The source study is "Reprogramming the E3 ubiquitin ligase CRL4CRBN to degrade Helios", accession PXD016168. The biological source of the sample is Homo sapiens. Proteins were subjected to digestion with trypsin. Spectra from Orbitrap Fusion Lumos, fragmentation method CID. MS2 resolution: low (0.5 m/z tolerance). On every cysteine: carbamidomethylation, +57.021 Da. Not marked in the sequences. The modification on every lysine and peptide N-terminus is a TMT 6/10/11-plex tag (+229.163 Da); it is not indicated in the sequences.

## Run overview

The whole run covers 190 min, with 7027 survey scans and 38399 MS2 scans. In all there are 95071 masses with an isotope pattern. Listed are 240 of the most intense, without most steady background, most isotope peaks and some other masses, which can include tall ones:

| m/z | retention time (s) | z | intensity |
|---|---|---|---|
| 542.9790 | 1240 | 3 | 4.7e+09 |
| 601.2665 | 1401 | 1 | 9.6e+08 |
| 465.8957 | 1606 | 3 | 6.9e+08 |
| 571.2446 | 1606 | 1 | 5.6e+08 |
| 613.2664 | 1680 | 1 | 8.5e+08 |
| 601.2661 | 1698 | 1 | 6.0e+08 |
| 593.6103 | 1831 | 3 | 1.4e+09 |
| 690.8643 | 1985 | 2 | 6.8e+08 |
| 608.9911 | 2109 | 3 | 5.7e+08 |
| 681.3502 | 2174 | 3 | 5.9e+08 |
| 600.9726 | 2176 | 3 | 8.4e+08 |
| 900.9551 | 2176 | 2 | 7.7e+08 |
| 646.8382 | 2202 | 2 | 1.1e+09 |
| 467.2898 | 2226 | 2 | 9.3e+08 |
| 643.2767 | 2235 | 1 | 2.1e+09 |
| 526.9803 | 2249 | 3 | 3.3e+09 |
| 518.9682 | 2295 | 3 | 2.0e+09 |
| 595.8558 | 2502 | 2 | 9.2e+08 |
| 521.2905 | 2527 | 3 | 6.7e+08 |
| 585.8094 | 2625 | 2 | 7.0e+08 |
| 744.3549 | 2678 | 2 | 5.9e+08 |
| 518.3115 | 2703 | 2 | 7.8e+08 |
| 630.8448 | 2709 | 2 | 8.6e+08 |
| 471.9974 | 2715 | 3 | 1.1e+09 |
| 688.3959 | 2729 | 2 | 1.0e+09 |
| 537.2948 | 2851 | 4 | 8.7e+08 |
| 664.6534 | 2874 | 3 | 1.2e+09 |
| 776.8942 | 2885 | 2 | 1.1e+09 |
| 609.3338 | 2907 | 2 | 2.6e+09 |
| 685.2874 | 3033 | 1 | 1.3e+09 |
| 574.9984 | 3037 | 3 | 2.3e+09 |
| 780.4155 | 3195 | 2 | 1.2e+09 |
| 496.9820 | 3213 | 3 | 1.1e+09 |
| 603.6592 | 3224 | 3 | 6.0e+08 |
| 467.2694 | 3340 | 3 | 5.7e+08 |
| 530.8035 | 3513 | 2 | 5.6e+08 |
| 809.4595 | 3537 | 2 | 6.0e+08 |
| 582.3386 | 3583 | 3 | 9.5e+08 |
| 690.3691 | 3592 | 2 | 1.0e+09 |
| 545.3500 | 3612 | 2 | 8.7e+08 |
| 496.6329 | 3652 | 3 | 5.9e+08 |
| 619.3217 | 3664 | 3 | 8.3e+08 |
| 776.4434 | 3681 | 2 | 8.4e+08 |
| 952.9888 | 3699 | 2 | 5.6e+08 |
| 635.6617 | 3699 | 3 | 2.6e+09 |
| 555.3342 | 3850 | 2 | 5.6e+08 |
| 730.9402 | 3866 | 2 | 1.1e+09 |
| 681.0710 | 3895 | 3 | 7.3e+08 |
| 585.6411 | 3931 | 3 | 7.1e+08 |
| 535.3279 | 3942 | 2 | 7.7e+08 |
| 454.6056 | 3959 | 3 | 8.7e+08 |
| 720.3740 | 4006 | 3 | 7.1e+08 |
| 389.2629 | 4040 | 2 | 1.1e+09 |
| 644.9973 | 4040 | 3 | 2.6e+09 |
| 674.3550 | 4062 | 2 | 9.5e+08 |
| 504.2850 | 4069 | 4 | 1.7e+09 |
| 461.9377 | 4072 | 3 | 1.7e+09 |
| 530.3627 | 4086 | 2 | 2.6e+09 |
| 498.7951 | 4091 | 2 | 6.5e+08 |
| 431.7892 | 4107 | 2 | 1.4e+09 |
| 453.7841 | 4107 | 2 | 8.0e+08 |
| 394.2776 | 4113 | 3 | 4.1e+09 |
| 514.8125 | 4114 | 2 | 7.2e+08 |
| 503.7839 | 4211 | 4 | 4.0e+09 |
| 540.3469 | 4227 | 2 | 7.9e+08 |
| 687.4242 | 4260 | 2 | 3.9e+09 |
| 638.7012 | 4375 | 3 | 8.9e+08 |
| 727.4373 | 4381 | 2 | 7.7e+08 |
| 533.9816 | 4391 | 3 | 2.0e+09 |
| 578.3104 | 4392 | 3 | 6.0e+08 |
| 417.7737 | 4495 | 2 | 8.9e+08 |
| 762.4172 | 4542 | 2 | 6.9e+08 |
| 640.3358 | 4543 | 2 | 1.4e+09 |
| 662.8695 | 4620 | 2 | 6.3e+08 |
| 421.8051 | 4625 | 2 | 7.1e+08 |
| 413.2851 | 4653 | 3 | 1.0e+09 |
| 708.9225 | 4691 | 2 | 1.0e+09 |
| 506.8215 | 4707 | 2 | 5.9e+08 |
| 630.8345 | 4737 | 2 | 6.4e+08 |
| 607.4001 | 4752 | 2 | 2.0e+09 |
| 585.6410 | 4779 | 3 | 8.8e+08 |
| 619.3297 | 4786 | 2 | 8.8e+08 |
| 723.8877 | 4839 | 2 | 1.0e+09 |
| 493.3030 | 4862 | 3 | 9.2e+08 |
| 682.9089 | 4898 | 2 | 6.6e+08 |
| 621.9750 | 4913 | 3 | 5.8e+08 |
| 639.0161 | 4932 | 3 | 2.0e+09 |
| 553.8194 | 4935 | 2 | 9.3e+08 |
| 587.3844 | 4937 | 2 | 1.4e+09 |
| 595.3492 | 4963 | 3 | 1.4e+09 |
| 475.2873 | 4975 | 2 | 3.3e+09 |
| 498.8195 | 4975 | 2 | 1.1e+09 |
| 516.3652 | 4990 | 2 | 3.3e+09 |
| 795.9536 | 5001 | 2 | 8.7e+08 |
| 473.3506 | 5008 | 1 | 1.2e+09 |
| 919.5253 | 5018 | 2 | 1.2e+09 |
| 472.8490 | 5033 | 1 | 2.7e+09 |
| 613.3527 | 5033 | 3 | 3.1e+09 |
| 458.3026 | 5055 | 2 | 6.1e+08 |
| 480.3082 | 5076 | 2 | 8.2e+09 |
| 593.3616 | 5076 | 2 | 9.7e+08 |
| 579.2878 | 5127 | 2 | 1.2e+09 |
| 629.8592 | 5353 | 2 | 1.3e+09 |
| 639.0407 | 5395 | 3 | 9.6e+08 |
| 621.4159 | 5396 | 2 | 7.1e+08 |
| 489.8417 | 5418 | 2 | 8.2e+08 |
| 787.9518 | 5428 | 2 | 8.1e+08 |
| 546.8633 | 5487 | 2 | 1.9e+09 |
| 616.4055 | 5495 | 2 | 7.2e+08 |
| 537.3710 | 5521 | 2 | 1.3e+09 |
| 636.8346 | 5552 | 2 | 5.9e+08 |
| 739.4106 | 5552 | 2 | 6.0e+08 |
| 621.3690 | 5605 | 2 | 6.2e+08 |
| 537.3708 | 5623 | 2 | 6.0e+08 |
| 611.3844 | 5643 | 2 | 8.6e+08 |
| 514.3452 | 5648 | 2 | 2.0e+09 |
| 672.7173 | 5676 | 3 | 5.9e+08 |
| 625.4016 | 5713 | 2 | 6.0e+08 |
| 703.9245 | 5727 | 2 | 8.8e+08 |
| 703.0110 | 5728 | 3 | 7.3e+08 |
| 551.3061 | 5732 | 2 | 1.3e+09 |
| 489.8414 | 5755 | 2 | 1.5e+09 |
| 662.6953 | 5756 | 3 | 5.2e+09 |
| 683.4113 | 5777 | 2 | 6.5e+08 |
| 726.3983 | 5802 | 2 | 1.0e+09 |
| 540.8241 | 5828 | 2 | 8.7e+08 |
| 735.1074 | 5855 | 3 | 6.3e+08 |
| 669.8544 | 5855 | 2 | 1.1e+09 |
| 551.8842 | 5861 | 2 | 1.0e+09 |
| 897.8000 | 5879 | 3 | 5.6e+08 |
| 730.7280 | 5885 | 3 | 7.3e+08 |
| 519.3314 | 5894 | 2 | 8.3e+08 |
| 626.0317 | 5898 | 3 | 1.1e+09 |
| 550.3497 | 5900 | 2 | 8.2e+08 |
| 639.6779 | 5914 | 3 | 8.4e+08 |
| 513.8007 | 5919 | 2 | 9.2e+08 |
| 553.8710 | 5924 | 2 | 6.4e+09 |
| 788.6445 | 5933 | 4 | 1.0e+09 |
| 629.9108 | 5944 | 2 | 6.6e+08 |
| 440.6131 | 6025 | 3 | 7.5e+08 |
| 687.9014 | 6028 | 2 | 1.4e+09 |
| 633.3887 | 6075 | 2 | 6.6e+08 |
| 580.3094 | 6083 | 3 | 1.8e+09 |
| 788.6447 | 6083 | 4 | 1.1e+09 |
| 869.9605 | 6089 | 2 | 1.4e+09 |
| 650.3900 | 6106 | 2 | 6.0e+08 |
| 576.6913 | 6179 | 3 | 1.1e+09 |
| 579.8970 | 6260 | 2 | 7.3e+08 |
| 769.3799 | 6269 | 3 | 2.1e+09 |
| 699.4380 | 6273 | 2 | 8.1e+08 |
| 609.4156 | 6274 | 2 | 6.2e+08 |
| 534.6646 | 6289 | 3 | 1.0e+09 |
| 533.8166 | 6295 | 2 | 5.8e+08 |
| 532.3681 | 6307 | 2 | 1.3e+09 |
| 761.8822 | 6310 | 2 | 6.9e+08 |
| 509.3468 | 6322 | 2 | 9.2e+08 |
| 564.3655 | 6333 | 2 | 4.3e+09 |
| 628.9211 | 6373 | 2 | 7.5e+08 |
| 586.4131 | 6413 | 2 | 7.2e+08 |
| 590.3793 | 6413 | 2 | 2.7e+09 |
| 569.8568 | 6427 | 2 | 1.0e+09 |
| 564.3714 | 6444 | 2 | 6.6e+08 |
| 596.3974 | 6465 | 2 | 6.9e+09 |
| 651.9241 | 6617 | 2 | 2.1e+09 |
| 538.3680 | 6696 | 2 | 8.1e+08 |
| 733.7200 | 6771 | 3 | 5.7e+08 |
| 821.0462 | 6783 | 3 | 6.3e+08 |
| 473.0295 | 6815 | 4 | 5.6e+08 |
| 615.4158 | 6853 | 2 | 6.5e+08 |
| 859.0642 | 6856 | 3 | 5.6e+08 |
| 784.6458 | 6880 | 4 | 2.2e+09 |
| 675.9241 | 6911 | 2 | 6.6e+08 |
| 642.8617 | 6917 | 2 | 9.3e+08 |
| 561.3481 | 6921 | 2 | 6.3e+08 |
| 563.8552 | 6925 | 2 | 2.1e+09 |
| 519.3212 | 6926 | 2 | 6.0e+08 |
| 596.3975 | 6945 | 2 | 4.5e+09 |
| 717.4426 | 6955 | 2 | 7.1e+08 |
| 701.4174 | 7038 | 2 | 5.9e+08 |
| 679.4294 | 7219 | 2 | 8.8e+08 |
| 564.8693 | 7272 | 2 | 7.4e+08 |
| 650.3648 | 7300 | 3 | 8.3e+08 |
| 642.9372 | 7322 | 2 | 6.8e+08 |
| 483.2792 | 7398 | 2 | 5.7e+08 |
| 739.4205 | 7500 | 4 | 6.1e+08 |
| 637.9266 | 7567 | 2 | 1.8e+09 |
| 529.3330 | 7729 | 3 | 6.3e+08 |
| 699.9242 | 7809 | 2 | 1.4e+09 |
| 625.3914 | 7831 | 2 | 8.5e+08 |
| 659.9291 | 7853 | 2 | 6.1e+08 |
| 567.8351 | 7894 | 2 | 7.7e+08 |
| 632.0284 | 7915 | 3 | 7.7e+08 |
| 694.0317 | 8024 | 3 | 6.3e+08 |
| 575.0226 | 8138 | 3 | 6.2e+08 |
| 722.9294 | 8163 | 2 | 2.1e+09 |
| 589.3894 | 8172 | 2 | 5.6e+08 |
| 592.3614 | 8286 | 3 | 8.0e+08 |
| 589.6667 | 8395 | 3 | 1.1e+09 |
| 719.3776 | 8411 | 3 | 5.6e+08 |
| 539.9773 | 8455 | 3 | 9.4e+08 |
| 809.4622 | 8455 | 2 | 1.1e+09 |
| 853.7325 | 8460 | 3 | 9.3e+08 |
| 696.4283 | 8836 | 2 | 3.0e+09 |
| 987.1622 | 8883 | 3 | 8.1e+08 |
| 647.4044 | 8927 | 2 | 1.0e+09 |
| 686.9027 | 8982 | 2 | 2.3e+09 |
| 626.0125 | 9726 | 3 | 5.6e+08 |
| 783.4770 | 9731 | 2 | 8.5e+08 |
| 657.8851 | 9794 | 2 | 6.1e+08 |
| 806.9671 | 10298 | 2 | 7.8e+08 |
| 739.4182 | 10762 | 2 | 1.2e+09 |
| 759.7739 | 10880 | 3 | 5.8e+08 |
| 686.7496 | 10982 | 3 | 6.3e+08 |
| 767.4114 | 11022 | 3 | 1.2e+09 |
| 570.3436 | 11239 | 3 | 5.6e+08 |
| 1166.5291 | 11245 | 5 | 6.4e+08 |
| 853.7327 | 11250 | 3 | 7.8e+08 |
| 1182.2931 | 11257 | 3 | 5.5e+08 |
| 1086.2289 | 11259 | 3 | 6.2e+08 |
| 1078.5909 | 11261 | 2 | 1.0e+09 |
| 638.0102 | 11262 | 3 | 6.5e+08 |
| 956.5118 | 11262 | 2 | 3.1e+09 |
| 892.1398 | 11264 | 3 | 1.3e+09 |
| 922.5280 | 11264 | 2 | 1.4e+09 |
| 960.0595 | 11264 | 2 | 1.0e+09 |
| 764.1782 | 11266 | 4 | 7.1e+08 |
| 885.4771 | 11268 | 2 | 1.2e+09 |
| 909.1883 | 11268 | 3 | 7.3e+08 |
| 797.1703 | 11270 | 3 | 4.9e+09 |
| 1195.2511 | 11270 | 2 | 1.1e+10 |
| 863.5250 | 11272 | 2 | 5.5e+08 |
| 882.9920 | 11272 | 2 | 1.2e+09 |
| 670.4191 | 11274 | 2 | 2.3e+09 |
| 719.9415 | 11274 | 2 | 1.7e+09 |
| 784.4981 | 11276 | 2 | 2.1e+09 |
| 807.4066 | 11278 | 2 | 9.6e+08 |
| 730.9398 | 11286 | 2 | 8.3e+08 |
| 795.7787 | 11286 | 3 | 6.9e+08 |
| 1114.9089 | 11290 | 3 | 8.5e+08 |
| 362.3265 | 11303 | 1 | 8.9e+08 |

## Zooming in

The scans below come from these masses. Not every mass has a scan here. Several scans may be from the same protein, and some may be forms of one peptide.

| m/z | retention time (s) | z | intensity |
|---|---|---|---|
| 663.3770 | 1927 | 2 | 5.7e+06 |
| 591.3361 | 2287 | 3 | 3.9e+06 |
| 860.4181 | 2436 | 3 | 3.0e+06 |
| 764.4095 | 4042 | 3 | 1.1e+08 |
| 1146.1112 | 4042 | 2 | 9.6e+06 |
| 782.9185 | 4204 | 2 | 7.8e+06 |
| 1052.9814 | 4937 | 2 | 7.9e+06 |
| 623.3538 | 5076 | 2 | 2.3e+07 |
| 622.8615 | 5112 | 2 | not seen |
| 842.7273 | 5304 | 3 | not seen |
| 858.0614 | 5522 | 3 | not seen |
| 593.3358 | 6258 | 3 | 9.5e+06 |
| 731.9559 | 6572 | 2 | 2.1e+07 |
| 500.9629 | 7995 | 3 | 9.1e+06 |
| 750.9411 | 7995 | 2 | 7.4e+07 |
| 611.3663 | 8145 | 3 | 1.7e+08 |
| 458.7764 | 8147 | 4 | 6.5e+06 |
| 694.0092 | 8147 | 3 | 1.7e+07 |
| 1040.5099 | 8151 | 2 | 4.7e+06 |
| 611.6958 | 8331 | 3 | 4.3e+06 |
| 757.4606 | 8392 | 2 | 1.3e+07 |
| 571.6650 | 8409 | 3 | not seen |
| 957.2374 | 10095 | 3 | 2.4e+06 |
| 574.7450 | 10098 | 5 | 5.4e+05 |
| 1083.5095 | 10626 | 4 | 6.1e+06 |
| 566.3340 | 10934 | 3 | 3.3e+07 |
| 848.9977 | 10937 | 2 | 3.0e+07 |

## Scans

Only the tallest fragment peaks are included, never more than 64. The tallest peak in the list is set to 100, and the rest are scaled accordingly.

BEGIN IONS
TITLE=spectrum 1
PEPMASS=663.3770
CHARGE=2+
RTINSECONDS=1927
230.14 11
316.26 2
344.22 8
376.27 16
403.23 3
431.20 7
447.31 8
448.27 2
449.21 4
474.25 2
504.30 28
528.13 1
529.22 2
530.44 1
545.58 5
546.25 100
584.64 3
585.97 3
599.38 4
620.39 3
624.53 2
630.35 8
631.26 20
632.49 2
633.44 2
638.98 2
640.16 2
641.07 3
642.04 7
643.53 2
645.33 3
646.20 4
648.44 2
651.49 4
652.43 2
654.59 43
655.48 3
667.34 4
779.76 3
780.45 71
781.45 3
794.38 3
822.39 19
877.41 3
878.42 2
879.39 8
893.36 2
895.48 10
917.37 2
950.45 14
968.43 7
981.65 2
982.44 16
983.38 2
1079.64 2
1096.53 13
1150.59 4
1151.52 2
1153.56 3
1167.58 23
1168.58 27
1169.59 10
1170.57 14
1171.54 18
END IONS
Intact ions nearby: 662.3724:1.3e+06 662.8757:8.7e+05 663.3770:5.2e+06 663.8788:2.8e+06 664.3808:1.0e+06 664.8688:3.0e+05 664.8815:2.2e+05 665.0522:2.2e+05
Proposed sequence: NSDLYGAK, probability 99%
Protein: SHC SH2 domain-binding protein 1 (SHCBP1, Q8NEM2)
Fragment annotation: {"376.27": "y1", "447.31": "y2", "504.30": "y3", "667.34": "y4", "780.45": "y5", "895.48": "y6", "982.44": "y7", "344.22": "b1", "431.20": "b2", "546.25": "b3", "822.39": "b5", "879.39": "b6", "950.45": "b7", "877.41": "y6-H2O", "529.22": "b3-NH3", "316.26": "a1", "403.23": "a2", "631.26": "a4", "794.38": "a5", "654.59": "precursor-H2O++", "448.27": "y2 M+1", "781.45": "y5 M+1", "983.38": "y7 M+1"}

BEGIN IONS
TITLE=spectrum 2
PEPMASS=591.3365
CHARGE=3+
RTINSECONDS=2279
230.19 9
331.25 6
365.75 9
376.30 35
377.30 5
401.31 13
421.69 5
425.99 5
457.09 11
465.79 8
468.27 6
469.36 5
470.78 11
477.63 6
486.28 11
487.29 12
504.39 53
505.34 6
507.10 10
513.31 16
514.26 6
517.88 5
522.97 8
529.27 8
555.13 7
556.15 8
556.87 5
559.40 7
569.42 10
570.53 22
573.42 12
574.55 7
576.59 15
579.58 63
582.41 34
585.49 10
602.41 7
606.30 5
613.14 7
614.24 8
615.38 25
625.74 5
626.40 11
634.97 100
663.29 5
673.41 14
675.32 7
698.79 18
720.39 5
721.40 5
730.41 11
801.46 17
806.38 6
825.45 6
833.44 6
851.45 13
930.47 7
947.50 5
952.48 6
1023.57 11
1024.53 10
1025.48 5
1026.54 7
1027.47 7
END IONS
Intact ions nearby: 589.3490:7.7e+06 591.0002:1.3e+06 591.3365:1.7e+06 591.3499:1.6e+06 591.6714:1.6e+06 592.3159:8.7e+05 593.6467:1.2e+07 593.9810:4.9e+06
Proposed sequence: TVTAAGAEN[Ammonia-loss]IQQK, probability 65%; or TVTAAGAENIQ[Ammonia-loss]QK, probability 10%
The doubt is over which residue is modified.
Protein: Sister chromatid cohesion protein PDS5 homolog A (PDS5A, Q29RF7), if the peptide is right
Fragment annotation (first sequence): {"376.30": "y1", "504.39": "y2", "721.40": "y12++", "331.25": "b1", "602.41": "b4", "673.41": "b5", "730.41": "b6", "365.75": "b6++", "801.46": "b7", "401.31": "b7++", "930.47": "b8", "465.79": "b8++", "634.97": "b11++", "698.79": "b12++", "487.29": "y2-NH3", "615.38": "y3-NH3", "825.45": "y5-NH3", "486.28": "y6++ or y2-H2O", "585.49": "precursor-H2O+++", "377.30": "y1 M+1"}

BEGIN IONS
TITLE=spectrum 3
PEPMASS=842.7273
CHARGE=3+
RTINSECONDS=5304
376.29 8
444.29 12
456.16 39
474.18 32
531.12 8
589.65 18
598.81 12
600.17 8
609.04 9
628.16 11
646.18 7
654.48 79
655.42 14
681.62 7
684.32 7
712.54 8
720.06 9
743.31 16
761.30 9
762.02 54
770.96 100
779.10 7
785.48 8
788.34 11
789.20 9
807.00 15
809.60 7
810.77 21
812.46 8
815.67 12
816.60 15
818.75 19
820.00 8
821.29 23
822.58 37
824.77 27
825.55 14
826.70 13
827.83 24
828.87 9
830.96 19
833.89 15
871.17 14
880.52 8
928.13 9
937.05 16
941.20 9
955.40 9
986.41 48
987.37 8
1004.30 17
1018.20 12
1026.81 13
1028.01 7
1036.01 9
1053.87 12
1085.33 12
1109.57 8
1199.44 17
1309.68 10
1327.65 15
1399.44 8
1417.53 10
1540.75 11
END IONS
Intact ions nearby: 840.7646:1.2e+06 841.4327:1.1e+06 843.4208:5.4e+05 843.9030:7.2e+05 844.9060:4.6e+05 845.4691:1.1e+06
Proposed sequence: unidentified

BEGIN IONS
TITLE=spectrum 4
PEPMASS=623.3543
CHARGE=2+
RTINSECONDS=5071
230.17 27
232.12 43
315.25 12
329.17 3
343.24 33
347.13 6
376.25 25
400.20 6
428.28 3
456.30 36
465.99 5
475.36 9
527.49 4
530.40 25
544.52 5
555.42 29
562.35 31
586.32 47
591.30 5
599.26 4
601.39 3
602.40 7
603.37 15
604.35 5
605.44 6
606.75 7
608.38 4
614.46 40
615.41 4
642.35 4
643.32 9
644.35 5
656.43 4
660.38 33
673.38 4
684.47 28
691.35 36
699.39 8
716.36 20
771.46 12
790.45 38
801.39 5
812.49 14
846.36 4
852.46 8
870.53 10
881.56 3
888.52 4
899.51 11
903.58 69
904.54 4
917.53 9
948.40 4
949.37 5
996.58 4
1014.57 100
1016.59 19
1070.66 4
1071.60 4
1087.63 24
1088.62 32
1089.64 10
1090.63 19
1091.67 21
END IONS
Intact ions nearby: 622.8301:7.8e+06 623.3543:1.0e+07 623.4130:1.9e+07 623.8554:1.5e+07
Proposed sequence: GIADLLSN[Deamidated]GR, probability 80%; or IGADLLSN[Deamidated]GR, probability 20%
These differ by one swap of neighbours.
Protein: DNA topoisomerase 3-alpha (TOP3A, Q13472), if the peptide is right
Fragment annotation (first sequence): {"232.12": "y2", "347.13": "y3", "660.38": "y6", "846.36": "y8", "400.20": "b2", "586.32": "b4", "699.39": "b5", "812.49": "b6", "899.51": "b7", "1014.57": "b8", "1071.60": "b9", "329.17": "y3-H2O", "642.35": "y6-H2O", "643.32": "y6-NH3", "881.56": "b7-H2O", "996.58": "b8-H2O", "614.46": "precursor-H2O++"}

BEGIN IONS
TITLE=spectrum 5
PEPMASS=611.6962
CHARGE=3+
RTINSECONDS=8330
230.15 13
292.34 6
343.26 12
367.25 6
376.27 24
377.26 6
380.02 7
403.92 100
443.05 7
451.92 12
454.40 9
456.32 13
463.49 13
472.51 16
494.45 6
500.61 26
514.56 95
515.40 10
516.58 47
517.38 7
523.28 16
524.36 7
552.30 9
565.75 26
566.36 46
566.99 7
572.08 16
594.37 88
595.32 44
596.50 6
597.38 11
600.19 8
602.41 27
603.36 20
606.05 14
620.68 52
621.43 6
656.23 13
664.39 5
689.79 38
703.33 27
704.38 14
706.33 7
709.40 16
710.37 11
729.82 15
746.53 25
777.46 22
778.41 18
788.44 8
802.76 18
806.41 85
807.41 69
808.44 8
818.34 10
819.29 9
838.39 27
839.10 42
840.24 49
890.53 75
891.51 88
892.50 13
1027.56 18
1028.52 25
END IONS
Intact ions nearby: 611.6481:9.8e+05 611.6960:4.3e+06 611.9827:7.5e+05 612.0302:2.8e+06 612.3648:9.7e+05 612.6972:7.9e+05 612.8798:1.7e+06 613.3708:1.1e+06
Proposed sequence: LYSLALHPN[Deamidated]AFK, probability 98%
Protein: DNA-dependent protein kinase catalytic subunit (PRKDC, P78527)
Fragment annotation: {"376.27": "y1", "523.28": "y2", "594.37": "y3", "709.40": "y4", "806.41": "y5", "403.92": "y5++", "472.51": "y6++", "664.39": "y10++", "343.26": "b1", "706.33": "b4", "777.46": "b5", "890.53": "b6", "1027.56": "b7", "514.56": "b7++", "788.44": "y5-H2O", "620.68": "b9++ or y9++", "377.26": "y1 M+1", "524.36": "y2 M+1", "595.32": "y3 M+1"}

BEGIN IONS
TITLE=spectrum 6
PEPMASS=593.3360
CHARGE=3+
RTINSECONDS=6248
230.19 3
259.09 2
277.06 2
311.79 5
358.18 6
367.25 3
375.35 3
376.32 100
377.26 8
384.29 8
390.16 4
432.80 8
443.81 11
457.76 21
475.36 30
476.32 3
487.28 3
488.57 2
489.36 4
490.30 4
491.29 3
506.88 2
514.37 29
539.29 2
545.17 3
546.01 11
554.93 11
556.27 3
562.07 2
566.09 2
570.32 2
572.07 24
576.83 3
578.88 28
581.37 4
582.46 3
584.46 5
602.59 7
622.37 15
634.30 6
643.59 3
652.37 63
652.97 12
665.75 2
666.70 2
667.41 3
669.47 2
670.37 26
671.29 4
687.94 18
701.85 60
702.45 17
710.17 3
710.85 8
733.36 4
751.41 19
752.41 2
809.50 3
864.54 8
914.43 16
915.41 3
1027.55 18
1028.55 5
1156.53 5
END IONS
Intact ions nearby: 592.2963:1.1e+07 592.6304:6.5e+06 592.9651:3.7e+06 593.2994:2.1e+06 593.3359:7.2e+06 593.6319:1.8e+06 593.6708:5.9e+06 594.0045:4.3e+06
Proposed sequence: QPTNPFLEM[Oxidation]VK, probability 99%
Protein: Sister chromatid cohesion protein PDS5 homolog A (PDS5A, Q29RF7)
Fragment annotation: {"376.32": "y1", "475.36": "y2", "622.37": "y3", "311.79": "y3++", "751.41": "y4", "864.54": "y5", "432.80": "y5++", "554.93": "y7++", "710.85": "y10++", "358.18": "b1", "556.27": "b3", "670.37": "b4", "384.29": "b5++", "914.43": "b6", "457.76": "b6++", "1027.55": "b7", "514.37": "b7++", "1156.53": "b8", "578.88": "b8++", "701.85": "b10++", "733.36": "y4-H2O", "546.01": "y7-H2O++", "539.29": "b3-NH3", "652.37": "b9++ or b4-H2O", "377.26": "y1 M+1", "476.32": "y2 M+1", "671.29": "b4 M+1", "752.41": "y4 M+1", "915.41": "b6 M+1", "1028.55": "b7 M+1"}

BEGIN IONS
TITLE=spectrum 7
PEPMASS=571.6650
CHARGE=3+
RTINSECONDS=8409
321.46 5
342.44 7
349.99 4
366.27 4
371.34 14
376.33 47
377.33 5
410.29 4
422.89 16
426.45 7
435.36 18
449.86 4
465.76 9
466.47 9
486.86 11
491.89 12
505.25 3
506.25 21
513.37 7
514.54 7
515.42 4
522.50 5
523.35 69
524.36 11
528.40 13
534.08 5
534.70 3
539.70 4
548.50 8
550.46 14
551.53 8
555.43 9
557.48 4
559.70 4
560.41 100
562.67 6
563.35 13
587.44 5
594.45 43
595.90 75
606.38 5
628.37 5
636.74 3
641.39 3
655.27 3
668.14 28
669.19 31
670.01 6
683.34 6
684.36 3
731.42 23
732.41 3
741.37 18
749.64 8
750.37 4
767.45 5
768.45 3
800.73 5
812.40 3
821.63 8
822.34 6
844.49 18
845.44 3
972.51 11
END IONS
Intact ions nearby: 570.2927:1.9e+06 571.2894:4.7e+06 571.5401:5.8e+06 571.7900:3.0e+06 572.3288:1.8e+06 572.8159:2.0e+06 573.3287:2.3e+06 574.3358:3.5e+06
Proposed sequence: AYVPALQM[Oxidation]AFK, probability 99%
Protein: DNA-dependent protein kinase catalytic subunit (PRKDC, P78527)
Fragment annotation: {"376.33": "y1", "523.35": "y2", "594.45": "y3", "741.37": "y4", "371.34": "y4++", "435.36": "y5++", "491.89": "y6++", "563.35": "b3", "731.42": "b5", "366.27": "b5++", "844.49": "b6", "422.89": "b6++", "972.51": "b7", "486.86": "b7++", "560.41": "b8++", "595.90": "b9++", "669.19": "b10++", "506.25": "y2-NH3", "377.33": "y1 M+1", "524.36": "y2 M+1", "732.41": "b5 M+1", "845.44": "b6 M+1"}

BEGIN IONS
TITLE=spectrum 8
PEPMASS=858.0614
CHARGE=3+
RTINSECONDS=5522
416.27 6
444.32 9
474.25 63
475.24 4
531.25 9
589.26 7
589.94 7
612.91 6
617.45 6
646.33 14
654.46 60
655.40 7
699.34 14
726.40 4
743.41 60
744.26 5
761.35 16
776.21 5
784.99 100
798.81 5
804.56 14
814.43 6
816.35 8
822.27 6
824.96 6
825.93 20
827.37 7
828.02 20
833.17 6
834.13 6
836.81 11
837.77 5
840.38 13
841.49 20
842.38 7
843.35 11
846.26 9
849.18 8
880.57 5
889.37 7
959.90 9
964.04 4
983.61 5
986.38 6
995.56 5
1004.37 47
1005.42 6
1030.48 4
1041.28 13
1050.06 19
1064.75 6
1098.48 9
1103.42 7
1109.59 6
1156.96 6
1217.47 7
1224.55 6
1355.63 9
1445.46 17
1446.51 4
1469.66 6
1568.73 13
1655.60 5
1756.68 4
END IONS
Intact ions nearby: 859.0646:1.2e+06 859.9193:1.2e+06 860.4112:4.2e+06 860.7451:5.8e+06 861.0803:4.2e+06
Proposed sequence: LTPLPEDNS[Formyl]MNVDQDGDPSDR, probability 90%
Protein: DNA-dependent protein kinase catalytic subunit (PRKDC, P78527)
Fragment annotation: {"474.25": "y4", "589.26": "y5", "646.33": "y6", "761.35": "y7", "889.37": "y8", "1004.37": "y9", "1103.42": "y10", "1217.47": "y11", "959.90": "y17++", "444.32": "b2", "654.46": "b4", "880.57": "b6", "995.56": "b7", "1109.59": "b8", "1224.55": "b9", "1355.63": "b10", "1469.66": "b11", "1568.73": "b12", "784.99": "b12++", "964.04": "b15++", "1050.06": "b17++", "1098.48": "b18++", "743.41": "y7-H2O", "986.38": "y9-H2O", "726.40": "b11-H2O++", "983.61": "b16-H2O++", "1041.28": "b17-H2O++", "416.27": "a2", "475.24": "y4 M+1", "655.40": "b4 M+1", "1005.42": "y9 M+1"}

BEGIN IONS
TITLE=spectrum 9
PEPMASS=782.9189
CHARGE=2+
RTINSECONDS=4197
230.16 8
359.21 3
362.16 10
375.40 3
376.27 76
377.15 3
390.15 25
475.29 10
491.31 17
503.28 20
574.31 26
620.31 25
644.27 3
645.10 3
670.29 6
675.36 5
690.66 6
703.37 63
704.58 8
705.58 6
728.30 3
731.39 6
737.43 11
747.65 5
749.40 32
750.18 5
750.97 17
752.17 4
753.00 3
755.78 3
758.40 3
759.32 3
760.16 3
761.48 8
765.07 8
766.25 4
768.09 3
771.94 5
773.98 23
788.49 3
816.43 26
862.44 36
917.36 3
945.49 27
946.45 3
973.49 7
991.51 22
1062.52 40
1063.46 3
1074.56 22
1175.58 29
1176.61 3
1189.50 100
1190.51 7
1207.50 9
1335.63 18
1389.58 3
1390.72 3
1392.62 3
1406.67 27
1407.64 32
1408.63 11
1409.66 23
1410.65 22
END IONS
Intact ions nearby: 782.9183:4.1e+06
Proposed sequence: CLAEIEEDK, probability 99%
Protein: DNA-dependent protein kinase catalytic subunit (PRKDC, P78527)
Fragment annotation: {"376.27": "y1", "491.31": "y2", "620.31": "y3", "749.40": "y4", "375.40": "y4++", "862.44": "y5", "991.51": "y6", "1062.52": "y7", "1175.58": "y8", "390.15": "b1", "503.28": "b2", "574.31": "b3", "703.37": "b4", "816.43": "b5", "945.49": "b6", "1074.56": "b7", "1189.50": "b8", "359.21": "y1-NH3", "731.39": "y4-H2O", "973.49": "y6-H2O", "362.16": "a1", "475.29": "a2", "675.36": "a4", "788.49": "a5", "773.98": "precursor-H2O++", "377.15": "y1 M+1", "946.45": "b6 M+1", "1063.46": "y7 M+1", "1176.61": "y8 M+1", "1190.51": "b8 M+1"}

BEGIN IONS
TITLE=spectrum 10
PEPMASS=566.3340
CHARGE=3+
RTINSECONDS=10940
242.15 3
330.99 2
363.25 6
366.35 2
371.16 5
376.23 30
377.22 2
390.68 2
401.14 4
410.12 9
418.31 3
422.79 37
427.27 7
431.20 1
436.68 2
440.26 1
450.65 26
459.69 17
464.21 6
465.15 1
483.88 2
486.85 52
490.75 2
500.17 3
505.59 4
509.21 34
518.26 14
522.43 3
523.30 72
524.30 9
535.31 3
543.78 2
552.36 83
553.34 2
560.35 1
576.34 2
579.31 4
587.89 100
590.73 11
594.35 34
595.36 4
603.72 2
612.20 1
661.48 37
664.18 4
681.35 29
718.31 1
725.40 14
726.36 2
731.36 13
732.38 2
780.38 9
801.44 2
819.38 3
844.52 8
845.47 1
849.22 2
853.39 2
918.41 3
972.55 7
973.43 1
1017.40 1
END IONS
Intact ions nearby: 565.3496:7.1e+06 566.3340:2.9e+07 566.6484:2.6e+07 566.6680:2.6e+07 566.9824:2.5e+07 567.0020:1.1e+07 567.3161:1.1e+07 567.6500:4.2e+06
Relative to scan 7, the neutral mass is about 15.99 Da lighter. Recurring here: scan 7's b5++, b6, b6++, b7, b7++, y1, y2 and y3. Moved by the same mass, divided by the ion's charge: that scan's b8++ to 552.36, b9++ to 587.89, b10++ to 661.48, y4 to 725.40, y4++ to 363.25.
Proposed sequence: AYVPALQMAFK, probability 99%
Protein: DNA-dependent protein kinase catalytic subunit (PRKDC, P78527)
Fragment annotation: {"376.23": "y1", "523.30": "y2", "594.35": "y3", "725.40": "y4", "363.25": "y4++", "427.27": "y5++", "483.88": "y6++", "464.21": "b2", "731.36": "b5", "366.35": "b5++", "844.52": "b6", "422.79": "b6++", "972.55": "b7", "486.85": "b7++", "552.36": "b8++", "587.89": "b9++", "661.48": "b10++", "535.31": "a3", "377.22": "y1 M+1", "465.15": "b2 M+1", "524.30": "y2 M+1", "595.36": "y3 M+1", "726.36": "y4 M+1", "732.38": "b5 M+1", "845.47": "b6 M+1", "973.43": "b7 M+1"}

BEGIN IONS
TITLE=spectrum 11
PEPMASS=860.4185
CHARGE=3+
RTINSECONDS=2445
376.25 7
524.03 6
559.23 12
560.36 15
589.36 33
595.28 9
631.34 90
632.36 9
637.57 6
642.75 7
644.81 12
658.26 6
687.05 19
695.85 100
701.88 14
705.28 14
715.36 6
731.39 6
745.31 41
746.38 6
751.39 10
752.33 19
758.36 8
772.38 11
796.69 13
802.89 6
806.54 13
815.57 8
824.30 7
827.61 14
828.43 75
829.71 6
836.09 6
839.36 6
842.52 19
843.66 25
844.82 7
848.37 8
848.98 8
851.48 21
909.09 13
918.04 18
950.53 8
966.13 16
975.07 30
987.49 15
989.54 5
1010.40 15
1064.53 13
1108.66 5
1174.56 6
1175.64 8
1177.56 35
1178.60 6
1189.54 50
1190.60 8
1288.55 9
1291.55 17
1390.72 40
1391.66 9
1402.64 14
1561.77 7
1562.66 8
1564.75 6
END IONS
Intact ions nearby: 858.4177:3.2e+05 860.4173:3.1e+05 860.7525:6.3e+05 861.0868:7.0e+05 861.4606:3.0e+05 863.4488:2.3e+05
Proposed sequence: STGTETGSNINVN[Deamidated]SELNPSTGNR, probability 75%; or STGTETGSNINVNSELN[Deamidated]PSTGNR, probability 5%
The doubt is over which residue is modified.
Protein: Sister chromatid cohesion protein PDS5 homolog A (PDS5A, Q29RF7), if the peptide is right
Fragment annotation (first sequence): {"631.34": "y6", "745.31": "y7", "987.49": "y9", "1189.54": "y11", "595.28": "y11++", "1288.55": "y12", "644.81": "y12++", "1402.64": "y13", "701.88": "y13++", "758.36": "y14++", "815.57": "y15++", "705.28": "b5", "950.53": "b8", "1064.53": "b9", "1177.56": "b10", "589.36": "b10++", "1291.55": "b11", "1390.72": "b12", "695.85": "b12++", "918.04": "b16++", "975.07": "b17++", "687.05": "b12-H2O++", "909.09": "b16-H2O++", "966.13": "b17-H2O++", "1108.66": "b20-H2O++", "806.54": "b6 or y15-H2O++", "632.36": "y6 M+1", "746.38": "y7 M+1", "1178.60": "b10 M+1", "1190.60": "y11 M+1", "1391.66": "b12 M+1"}

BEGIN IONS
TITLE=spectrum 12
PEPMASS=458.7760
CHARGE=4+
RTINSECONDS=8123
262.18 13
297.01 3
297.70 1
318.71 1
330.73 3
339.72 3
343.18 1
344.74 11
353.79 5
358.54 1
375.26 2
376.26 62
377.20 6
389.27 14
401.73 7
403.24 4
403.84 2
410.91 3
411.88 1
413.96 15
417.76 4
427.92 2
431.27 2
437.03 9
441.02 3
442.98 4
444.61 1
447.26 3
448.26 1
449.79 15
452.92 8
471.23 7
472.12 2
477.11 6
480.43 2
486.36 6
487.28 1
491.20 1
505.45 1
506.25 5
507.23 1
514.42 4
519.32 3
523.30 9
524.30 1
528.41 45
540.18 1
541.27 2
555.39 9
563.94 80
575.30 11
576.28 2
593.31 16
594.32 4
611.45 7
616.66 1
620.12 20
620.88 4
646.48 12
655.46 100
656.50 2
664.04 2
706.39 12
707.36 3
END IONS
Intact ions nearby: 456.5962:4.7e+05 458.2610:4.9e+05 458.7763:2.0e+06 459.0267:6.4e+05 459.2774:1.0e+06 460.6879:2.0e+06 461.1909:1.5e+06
Relative to scan 5, this peptide measures about 0.99 Da lighter. Shared peaks include scan 5's b4, b7++, y1, y2 and y10++.
Proposed sequence: LYSLALHPNAFK, probability 99%
Protein: DNA-dependent protein kinase catalytic subunit (PRKDC, P78527)
Fragment annotation: {"376.26": "y1", "523.30": "y2", "262.18": "y2++", "528.41": "y7++", "563.94": "y8++", "413.96": "y9+++", "664.04": "y10++", "593.31": "b3", "706.39": "b4", "389.27": "b5++", "514.42": "b7++", "620.12": "b9++", "655.46": "b10++", "575.30": "b3-H2O", "646.48": "b10-H2O++", "437.03": "b6-H2O++ or y10-H2O+++", "377.20": "y1 M+1", "524.30": "y2 M+1", "576.28": "b3-H2O M+1", "707.36": "b4 M+1"}

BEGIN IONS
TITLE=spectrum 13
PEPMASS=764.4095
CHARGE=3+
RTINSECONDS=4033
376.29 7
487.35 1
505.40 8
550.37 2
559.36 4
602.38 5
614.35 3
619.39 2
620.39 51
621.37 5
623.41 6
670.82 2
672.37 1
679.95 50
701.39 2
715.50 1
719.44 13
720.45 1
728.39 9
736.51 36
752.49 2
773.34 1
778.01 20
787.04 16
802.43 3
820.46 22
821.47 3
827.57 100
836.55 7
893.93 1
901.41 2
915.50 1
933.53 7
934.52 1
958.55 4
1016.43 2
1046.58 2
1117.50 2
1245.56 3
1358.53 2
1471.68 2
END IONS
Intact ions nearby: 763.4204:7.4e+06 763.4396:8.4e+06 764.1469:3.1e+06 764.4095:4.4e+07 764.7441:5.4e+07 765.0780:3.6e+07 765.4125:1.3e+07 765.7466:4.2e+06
Proposed sequence: AQDQTQDTQLITVDEK, probability 99%
Protein: NADH dehydrogenase [ubiquinone] iron-sulfur protein 4, mitochondrial (NDUFS4, O43181)
Fragment annotation: {"376.29": "y1", "505.40": "y2", "620.39": "y3", "719.44": "y4", "820.46": "y5", "933.53": "y6", "1046.58": "y7", "672.37": "b4", "901.41": "b6", "1117.50": "b8", "559.36": "b8++", "1245.56": "b9", "623.41": "b9++", "1358.53": "b10", "679.95": "b10++", "1471.68": "b11", "736.51": "b11++", "787.04": "b12++", "836.55": "b13++", "958.55": "b15++", "602.38": "y3-H2O", "802.43": "y5-H2O", "614.35": "b9-H2O++", "778.01": "b12-H2O++", "827.57": "b13-H2O++", "621.37": "y3 M+1", "720.45": "y4 M+1", "821.47": "y5 M+1", "934.52": "y6 M+1"}

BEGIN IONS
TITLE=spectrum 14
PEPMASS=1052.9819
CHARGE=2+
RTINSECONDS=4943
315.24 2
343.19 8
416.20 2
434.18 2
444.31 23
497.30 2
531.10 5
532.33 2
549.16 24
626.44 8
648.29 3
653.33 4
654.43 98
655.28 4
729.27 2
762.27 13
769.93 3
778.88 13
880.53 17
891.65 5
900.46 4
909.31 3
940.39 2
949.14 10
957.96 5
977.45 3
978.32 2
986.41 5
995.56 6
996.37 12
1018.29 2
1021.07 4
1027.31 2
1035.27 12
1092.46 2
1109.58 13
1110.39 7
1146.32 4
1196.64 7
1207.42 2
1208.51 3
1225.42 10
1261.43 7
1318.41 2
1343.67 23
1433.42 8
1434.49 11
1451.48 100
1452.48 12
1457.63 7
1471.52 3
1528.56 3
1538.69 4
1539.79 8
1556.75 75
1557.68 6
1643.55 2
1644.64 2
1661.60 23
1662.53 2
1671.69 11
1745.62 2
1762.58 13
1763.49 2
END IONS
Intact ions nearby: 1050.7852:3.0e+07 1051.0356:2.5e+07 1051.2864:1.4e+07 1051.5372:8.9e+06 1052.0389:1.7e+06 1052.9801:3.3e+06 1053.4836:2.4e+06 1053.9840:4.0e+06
Against scan 8, this peptide measures about 467.21 Da lighter. Shared peaks include scan 8's b2, b4, b6, b7 and b8.
Proposed sequence: LTPLPEDNSM[Oxidation]NVDQDGD, probability 99%
Protein: DNA-dependent protein kinase catalytic subunit (PRKDC, P78527)
Fragment annotation: {"434.18": "y4", "549.16": "y5", "648.29": "y6", "762.27": "y7", "909.31": "y8", "996.37": "y9", "1225.42": "y11", "1451.48": "y13", "1661.60": "y15", "1762.58": "y16", "343.19": "b1", "444.31": "b2", "654.43": "b4", "880.53": "b6", "995.56": "b7", "1109.58": "b8", "1196.64": "b9", "1343.67": "b10", "1457.63": "b11", "1556.75": "b12", "1671.69": "b13", "531.10": "y5-H2O", "1207.42": "y11-H2O", "1208.51": "y11-NH3", "1433.42": "y13-H2O", "1434.49": "y13-NH3", "1643.55": "y15-H2O", "1745.62": "y16-NH3", "977.45": "b7-H2O", "1538.69": "b12-H2O", "1539.79": "b12-NH3", "315.24": "a1", "626.44": "a4", "655.28": "b4 M+1", "1452.48": "y13 M+1", "1557.68": "b12 M+1", "1662.53": "y15 M+1", "1763.49": "y16 M+1"}

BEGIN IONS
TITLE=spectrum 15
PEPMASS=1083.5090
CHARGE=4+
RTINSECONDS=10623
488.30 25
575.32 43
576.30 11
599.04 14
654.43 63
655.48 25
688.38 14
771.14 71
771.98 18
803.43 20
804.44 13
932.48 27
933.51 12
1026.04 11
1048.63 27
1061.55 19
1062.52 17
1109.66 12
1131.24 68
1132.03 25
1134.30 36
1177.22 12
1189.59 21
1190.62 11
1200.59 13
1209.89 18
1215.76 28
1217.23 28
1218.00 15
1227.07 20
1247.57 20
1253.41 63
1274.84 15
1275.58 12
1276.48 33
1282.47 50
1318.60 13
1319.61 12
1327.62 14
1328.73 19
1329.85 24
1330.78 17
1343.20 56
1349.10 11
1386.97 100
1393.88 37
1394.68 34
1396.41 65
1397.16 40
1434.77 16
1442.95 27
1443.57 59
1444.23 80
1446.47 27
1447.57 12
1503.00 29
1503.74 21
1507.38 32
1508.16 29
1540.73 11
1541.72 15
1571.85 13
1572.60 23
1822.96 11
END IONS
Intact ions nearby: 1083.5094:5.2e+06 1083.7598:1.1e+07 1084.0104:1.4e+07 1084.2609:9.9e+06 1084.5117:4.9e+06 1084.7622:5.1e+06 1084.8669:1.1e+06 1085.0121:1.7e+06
Proposed sequence: LTPLPEDNSMNVDQDGDPSDRMEVQEQEEDISSLIR, probability 99%
Protein: DNA-dependent protein kinase catalytic subunit (PRKDC, P78527)
Fragment annotation: {"488.30": "y4", "575.32": "y5", "688.38": "y6", "803.43": "y7", "932.48": "y8", "1061.55": "y9", "1189.59": "y10", "1318.60": "y11", "1446.47": "y12", "1131.24": "y19++", "1217.23": "y21++", "1274.84": "y22++", "1396.41": "y24++", "1503.00": "y26++", "654.43": "b4", "1109.66": "b8", "599.04": "b9++", "1327.62": "b10", "1540.73": "b12", "771.14": "b12++", "1393.88": "b23++", "1443.57": "b24++", "1507.38": "b25++", "1571.85": "b26++", "576.30": "y5 M+1", "655.48": "b4 M+1", "933.51": "y8 M+1", "1190.62": "y10 M+1", "1319.61": "y11 M+1", "1447.57": "y12 M+1"}

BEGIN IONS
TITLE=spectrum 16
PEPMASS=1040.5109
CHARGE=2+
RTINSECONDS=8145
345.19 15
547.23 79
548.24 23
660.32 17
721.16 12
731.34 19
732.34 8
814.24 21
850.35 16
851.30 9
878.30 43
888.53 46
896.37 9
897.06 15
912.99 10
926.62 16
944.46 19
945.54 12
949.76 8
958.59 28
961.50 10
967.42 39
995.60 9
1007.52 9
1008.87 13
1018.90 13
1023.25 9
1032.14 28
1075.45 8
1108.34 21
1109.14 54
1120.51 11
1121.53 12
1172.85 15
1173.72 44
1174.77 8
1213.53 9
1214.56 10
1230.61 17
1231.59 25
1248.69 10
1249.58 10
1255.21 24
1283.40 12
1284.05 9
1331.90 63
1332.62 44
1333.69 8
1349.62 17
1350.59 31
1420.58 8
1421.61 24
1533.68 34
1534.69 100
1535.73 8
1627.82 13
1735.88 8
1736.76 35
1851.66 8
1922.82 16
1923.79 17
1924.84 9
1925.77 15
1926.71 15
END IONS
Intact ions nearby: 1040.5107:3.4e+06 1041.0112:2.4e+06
Proposed sequence: DSDLATQNRPLWQCF, probability 99%
Protein: Sister chromatid cohesion protein PDS5 homolog A (PDS5A, Q29RF7)
Fragment annotation: {"850.35": "y6", "1120.51": "y8", "1248.69": "y9", "1349.62": "y10", "1420.58": "y11", "1533.68": "y12", "1735.88": "y14", "345.19": "b1", "547.23": "b3", "660.32": "b4", "731.34": "b5", "1230.61": "b9", "878.30": "b13++", "1231.59": "y9-NH3", "1332.62": "y10-NH3", "1213.53": "b9-NH3", "949.76": "b14-NH3++", "548.24": "b3 M+1", "732.34": "b5 M+1", "851.30": "y6 M+1", "1333.69": "y10-NH3 M+1"}

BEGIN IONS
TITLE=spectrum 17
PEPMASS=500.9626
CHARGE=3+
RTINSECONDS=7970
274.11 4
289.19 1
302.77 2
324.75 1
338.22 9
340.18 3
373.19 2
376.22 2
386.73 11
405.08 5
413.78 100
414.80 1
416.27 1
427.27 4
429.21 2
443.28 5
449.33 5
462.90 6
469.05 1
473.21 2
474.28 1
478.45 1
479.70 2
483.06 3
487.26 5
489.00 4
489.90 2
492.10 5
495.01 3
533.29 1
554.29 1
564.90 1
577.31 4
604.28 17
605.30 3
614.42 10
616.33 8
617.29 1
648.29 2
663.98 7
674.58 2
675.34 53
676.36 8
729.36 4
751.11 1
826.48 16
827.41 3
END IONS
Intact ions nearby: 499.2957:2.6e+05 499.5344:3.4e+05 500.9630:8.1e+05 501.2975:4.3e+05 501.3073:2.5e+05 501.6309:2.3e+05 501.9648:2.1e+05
Proposed sequence: VFGAAPLENVVR, probability 99%
Protein: Nuclear respiratory factor 1 (NRF1, Q16656)
Fragment annotation: {"274.11": "y2", "487.26": "y4", "616.33": "y5", "729.36": "y6", "826.48": "y7", "413.78": "y7++", "449.33": "y8++", "604.28": "b4", "675.34": "b5", "338.22": "b5++", "386.73": "b6++", "443.28": "b7++", "614.42": "b10++", "663.98": "b11++", "617.29": "y5 M+1", "676.36": "b5 M+1", "827.41": "y7 M+1"}

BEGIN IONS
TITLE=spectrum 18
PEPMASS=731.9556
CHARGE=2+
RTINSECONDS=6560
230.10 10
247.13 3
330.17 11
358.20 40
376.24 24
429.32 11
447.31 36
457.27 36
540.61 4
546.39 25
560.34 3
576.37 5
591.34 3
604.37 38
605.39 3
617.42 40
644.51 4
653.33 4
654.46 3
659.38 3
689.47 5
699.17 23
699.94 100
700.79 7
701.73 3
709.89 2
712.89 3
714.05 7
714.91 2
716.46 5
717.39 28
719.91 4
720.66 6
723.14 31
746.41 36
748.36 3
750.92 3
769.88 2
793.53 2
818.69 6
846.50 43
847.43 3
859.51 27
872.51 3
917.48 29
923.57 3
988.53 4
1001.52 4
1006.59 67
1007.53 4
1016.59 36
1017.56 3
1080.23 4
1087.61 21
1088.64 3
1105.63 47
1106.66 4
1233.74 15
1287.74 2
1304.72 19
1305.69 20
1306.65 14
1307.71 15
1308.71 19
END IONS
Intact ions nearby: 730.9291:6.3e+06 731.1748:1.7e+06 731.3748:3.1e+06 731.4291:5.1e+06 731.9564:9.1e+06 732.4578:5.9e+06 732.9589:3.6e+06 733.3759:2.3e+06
Proposed sequence: QVFIEAVAK, probability 99%
Protein: DNA topoisomerase 3-alpha (TOP3A, Q13472)
Fragment annotation: {"376.24": "y1", "447.31": "y2", "546.39": "y3", "617.42": "y4", "746.41": "y5", "859.51": "y6", "1006.59": "y7", "1105.63": "y8", "358.20": "b1", "457.27": "b2", "604.37": "b3", "717.39": "b4", "846.50": "b5", "917.48": "b6", "1016.59": "b7", "1087.61": "b8", "330.17": "a1", "576.37": "a3", "689.47": "a4", "429.32": "a2 or y2-H2O", "723.14": "precursor-H2O++", "605.39": "b3 M+1", "847.43": "b5 M+1", "1007.53": "y7 M+1", "1017.56": "b7 M+1", "1106.66": "y8 M+1"}

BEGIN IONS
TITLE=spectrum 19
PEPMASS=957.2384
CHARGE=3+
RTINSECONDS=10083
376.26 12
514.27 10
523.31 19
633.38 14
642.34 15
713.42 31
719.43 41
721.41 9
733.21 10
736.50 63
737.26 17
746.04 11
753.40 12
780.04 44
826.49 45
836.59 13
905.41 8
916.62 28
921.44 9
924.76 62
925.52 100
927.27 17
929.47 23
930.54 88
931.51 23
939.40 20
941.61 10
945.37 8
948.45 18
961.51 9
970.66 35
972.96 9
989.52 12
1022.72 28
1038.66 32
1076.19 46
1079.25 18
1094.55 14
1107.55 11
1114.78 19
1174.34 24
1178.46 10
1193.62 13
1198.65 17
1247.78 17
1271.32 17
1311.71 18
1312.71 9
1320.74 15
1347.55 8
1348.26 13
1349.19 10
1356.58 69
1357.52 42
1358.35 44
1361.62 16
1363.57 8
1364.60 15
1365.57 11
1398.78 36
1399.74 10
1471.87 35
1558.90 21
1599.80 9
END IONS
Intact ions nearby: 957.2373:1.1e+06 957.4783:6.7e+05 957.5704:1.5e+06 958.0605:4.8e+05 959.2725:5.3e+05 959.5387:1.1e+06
Proposed sequence: VGQQAIVLCISPSKPNPVFK, probability 99%
Protein: Nuclear respiratory factor 1 (NRF1, Q16656)
Fragment annotation: {"376.26": "y1", "523.31": "y2", "719.43": "y4", "930.54": "y6", "1471.87": "y9", "736.50": "y9++", "1558.90": "y10", "780.04": "y10++", "836.59": "y11++", "916.62": "y12++", "972.96": "y13++", "1022.72": "y14++", "1079.25": "y15++", "1114.78": "y16++", "1271.32": "y19++", "514.27": "b3", "642.34": "b4", "713.42": "b5", "826.49": "b6", "925.52": "b7", "1038.66": "b8", "1198.65": "b9", "1311.71": "b10", "1398.78": "b11", "970.66": "b14++", "1076.19": "b16++", "1174.34": "b18++", "1247.78": "b19++", "961.51": "b14-H2O++", "931.51": "y6 M+1", "1312.71": "b10 M+1", "1399.74": "b11 M+1"}

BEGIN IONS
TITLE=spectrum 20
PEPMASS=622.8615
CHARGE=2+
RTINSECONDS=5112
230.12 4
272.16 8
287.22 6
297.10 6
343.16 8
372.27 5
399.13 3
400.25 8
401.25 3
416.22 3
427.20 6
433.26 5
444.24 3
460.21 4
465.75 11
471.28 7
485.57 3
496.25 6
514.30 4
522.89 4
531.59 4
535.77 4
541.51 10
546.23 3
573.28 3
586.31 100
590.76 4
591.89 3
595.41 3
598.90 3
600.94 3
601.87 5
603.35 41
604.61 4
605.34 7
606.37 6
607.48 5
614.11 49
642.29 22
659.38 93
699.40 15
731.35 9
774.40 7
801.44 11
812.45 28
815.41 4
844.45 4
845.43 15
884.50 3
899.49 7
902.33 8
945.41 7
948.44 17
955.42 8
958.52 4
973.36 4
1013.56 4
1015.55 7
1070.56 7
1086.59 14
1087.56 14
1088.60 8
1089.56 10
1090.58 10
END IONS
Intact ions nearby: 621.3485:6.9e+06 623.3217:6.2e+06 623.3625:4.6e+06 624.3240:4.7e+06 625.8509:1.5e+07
Proposed sequence: GIADLLSNGR, probability 99%
Protein: DNA topoisomerase 3-alpha (TOP3A, Q13472)
Fragment annotation: {"433.26": "y4", "546.23": "y5", "659.38": "y6", "774.40": "y7", "845.43": "y8", "958.52": "y9", "287.22": "b1", "400.25": "b2", "471.28": "b3", "586.31": "b4", "699.40": "b5", "812.45": "b6", "899.49": "b7", "1013.56": "b8", "1070.56": "b9", "416.22": "y4-NH3", "642.29": "y6-NH3", "372.27": "a2", "614.11": "precursor-H2O++"}

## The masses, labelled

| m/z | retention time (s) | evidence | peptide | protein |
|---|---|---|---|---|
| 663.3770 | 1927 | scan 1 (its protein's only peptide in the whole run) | NSDLYGAK | SHCBP1 (rests on one peptide) |
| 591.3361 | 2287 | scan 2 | TVTAAGAEN[Ammonia-loss]IQQK (uncertain) | PDS5A, if the peptide is right |
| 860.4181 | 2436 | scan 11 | STGTETGSNINVN[Deamidated]SELNPSTGNR (uncertain) | PDS5A, if the peptide is right |
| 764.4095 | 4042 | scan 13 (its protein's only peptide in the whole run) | AQDQTQDTQLITVDEK | NDUFS4 (rests on one peptide) |
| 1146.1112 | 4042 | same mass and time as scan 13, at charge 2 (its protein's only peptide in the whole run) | AQDQTQDTQLITVDEK | NDUFS4 (rests on one peptide) |
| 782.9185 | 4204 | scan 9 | CLAEIEEDK | PRKDC |
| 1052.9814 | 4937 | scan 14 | LTPLPEDNSM[Oxidation]NVDQDGD | PRKDC |
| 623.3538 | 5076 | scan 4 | GIADLLSN[Deamidated]GR (uncertain) | TOP3A, if the peptide is right |
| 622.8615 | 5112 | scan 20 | GIADLLSNGR | TOP3A |
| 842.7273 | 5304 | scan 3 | unlabelled | - |
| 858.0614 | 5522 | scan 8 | LTPLPEDNS[Formyl]MNVDQDGDPSDR | PRKDC |
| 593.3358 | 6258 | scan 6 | QPTNPFLEM[Oxidation]VK | PDS5A |
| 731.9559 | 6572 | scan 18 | QVFIEAVAK | TOP3A |
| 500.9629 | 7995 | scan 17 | VFGAAPLENVVR | NRF1 |
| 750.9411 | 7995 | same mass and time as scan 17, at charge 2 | VFGAAPLENVVR | NRF1 |
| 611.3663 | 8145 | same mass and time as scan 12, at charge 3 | LYSLALHPNAFK | PRKDC |
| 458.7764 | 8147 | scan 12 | LYSLALHPNAFK | PRKDC |
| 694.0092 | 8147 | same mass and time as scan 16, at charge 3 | DSDLATQNRPLWQCF | PDS5A |
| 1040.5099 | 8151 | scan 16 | DSDLATQNRPLWQCF | PDS5A |
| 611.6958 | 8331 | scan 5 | LYSLALHPN[Deamidated]AFK | PRKDC |
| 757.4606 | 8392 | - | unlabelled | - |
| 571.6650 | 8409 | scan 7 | AYVPALQM[Oxidation]AFK | PRKDC |
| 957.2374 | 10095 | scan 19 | VGQQAIVLCISPSKPNPVFK | NRF1 |
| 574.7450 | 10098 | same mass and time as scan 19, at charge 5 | VGQQAIVLCISPSKPNPVFK | NRF1 |
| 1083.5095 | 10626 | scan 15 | LTPLPEDNSMNVDQDGDPSDRMEVQEQEEDISSLIR | PRKDC |
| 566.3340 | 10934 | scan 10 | AYVPALQMAFK | PRKDC |
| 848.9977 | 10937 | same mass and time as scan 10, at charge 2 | AYVPALQMAFK | PRKDC |

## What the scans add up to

- Scans 5, 7, 8, 9, 10, 12, 14 and 15: 6 peptides of DNA-dependent protein kinase catalytic subunit (PRKDC, P78527). These scans cover residues 747-757, 1063-1074, 3197-3232 and 3347-3355 of its 4128 residues.
- Scans 6 and 16: 2 peptides of Sister chromatid cohesion protein PDS5 homolog A (PDS5A, Q29RF7). These scans cover residues 314-328 and 602-612 of its 1337 residues. Scans 2 and 11 may belong here too.
- Scans 17 and 19: 2 peptides of Nuclear respiratory factor 1 (NRF1, Q16656). These scans cover residues 126-157 of its 503 residues.
- Scans 18 and 20: 2 peptides of DNA topoisomerase 3-alpha (TOP3A, Q13472). These scans cover residues 48-57 and 615-623 of its 1001 residues. Scan 4 may belong here too.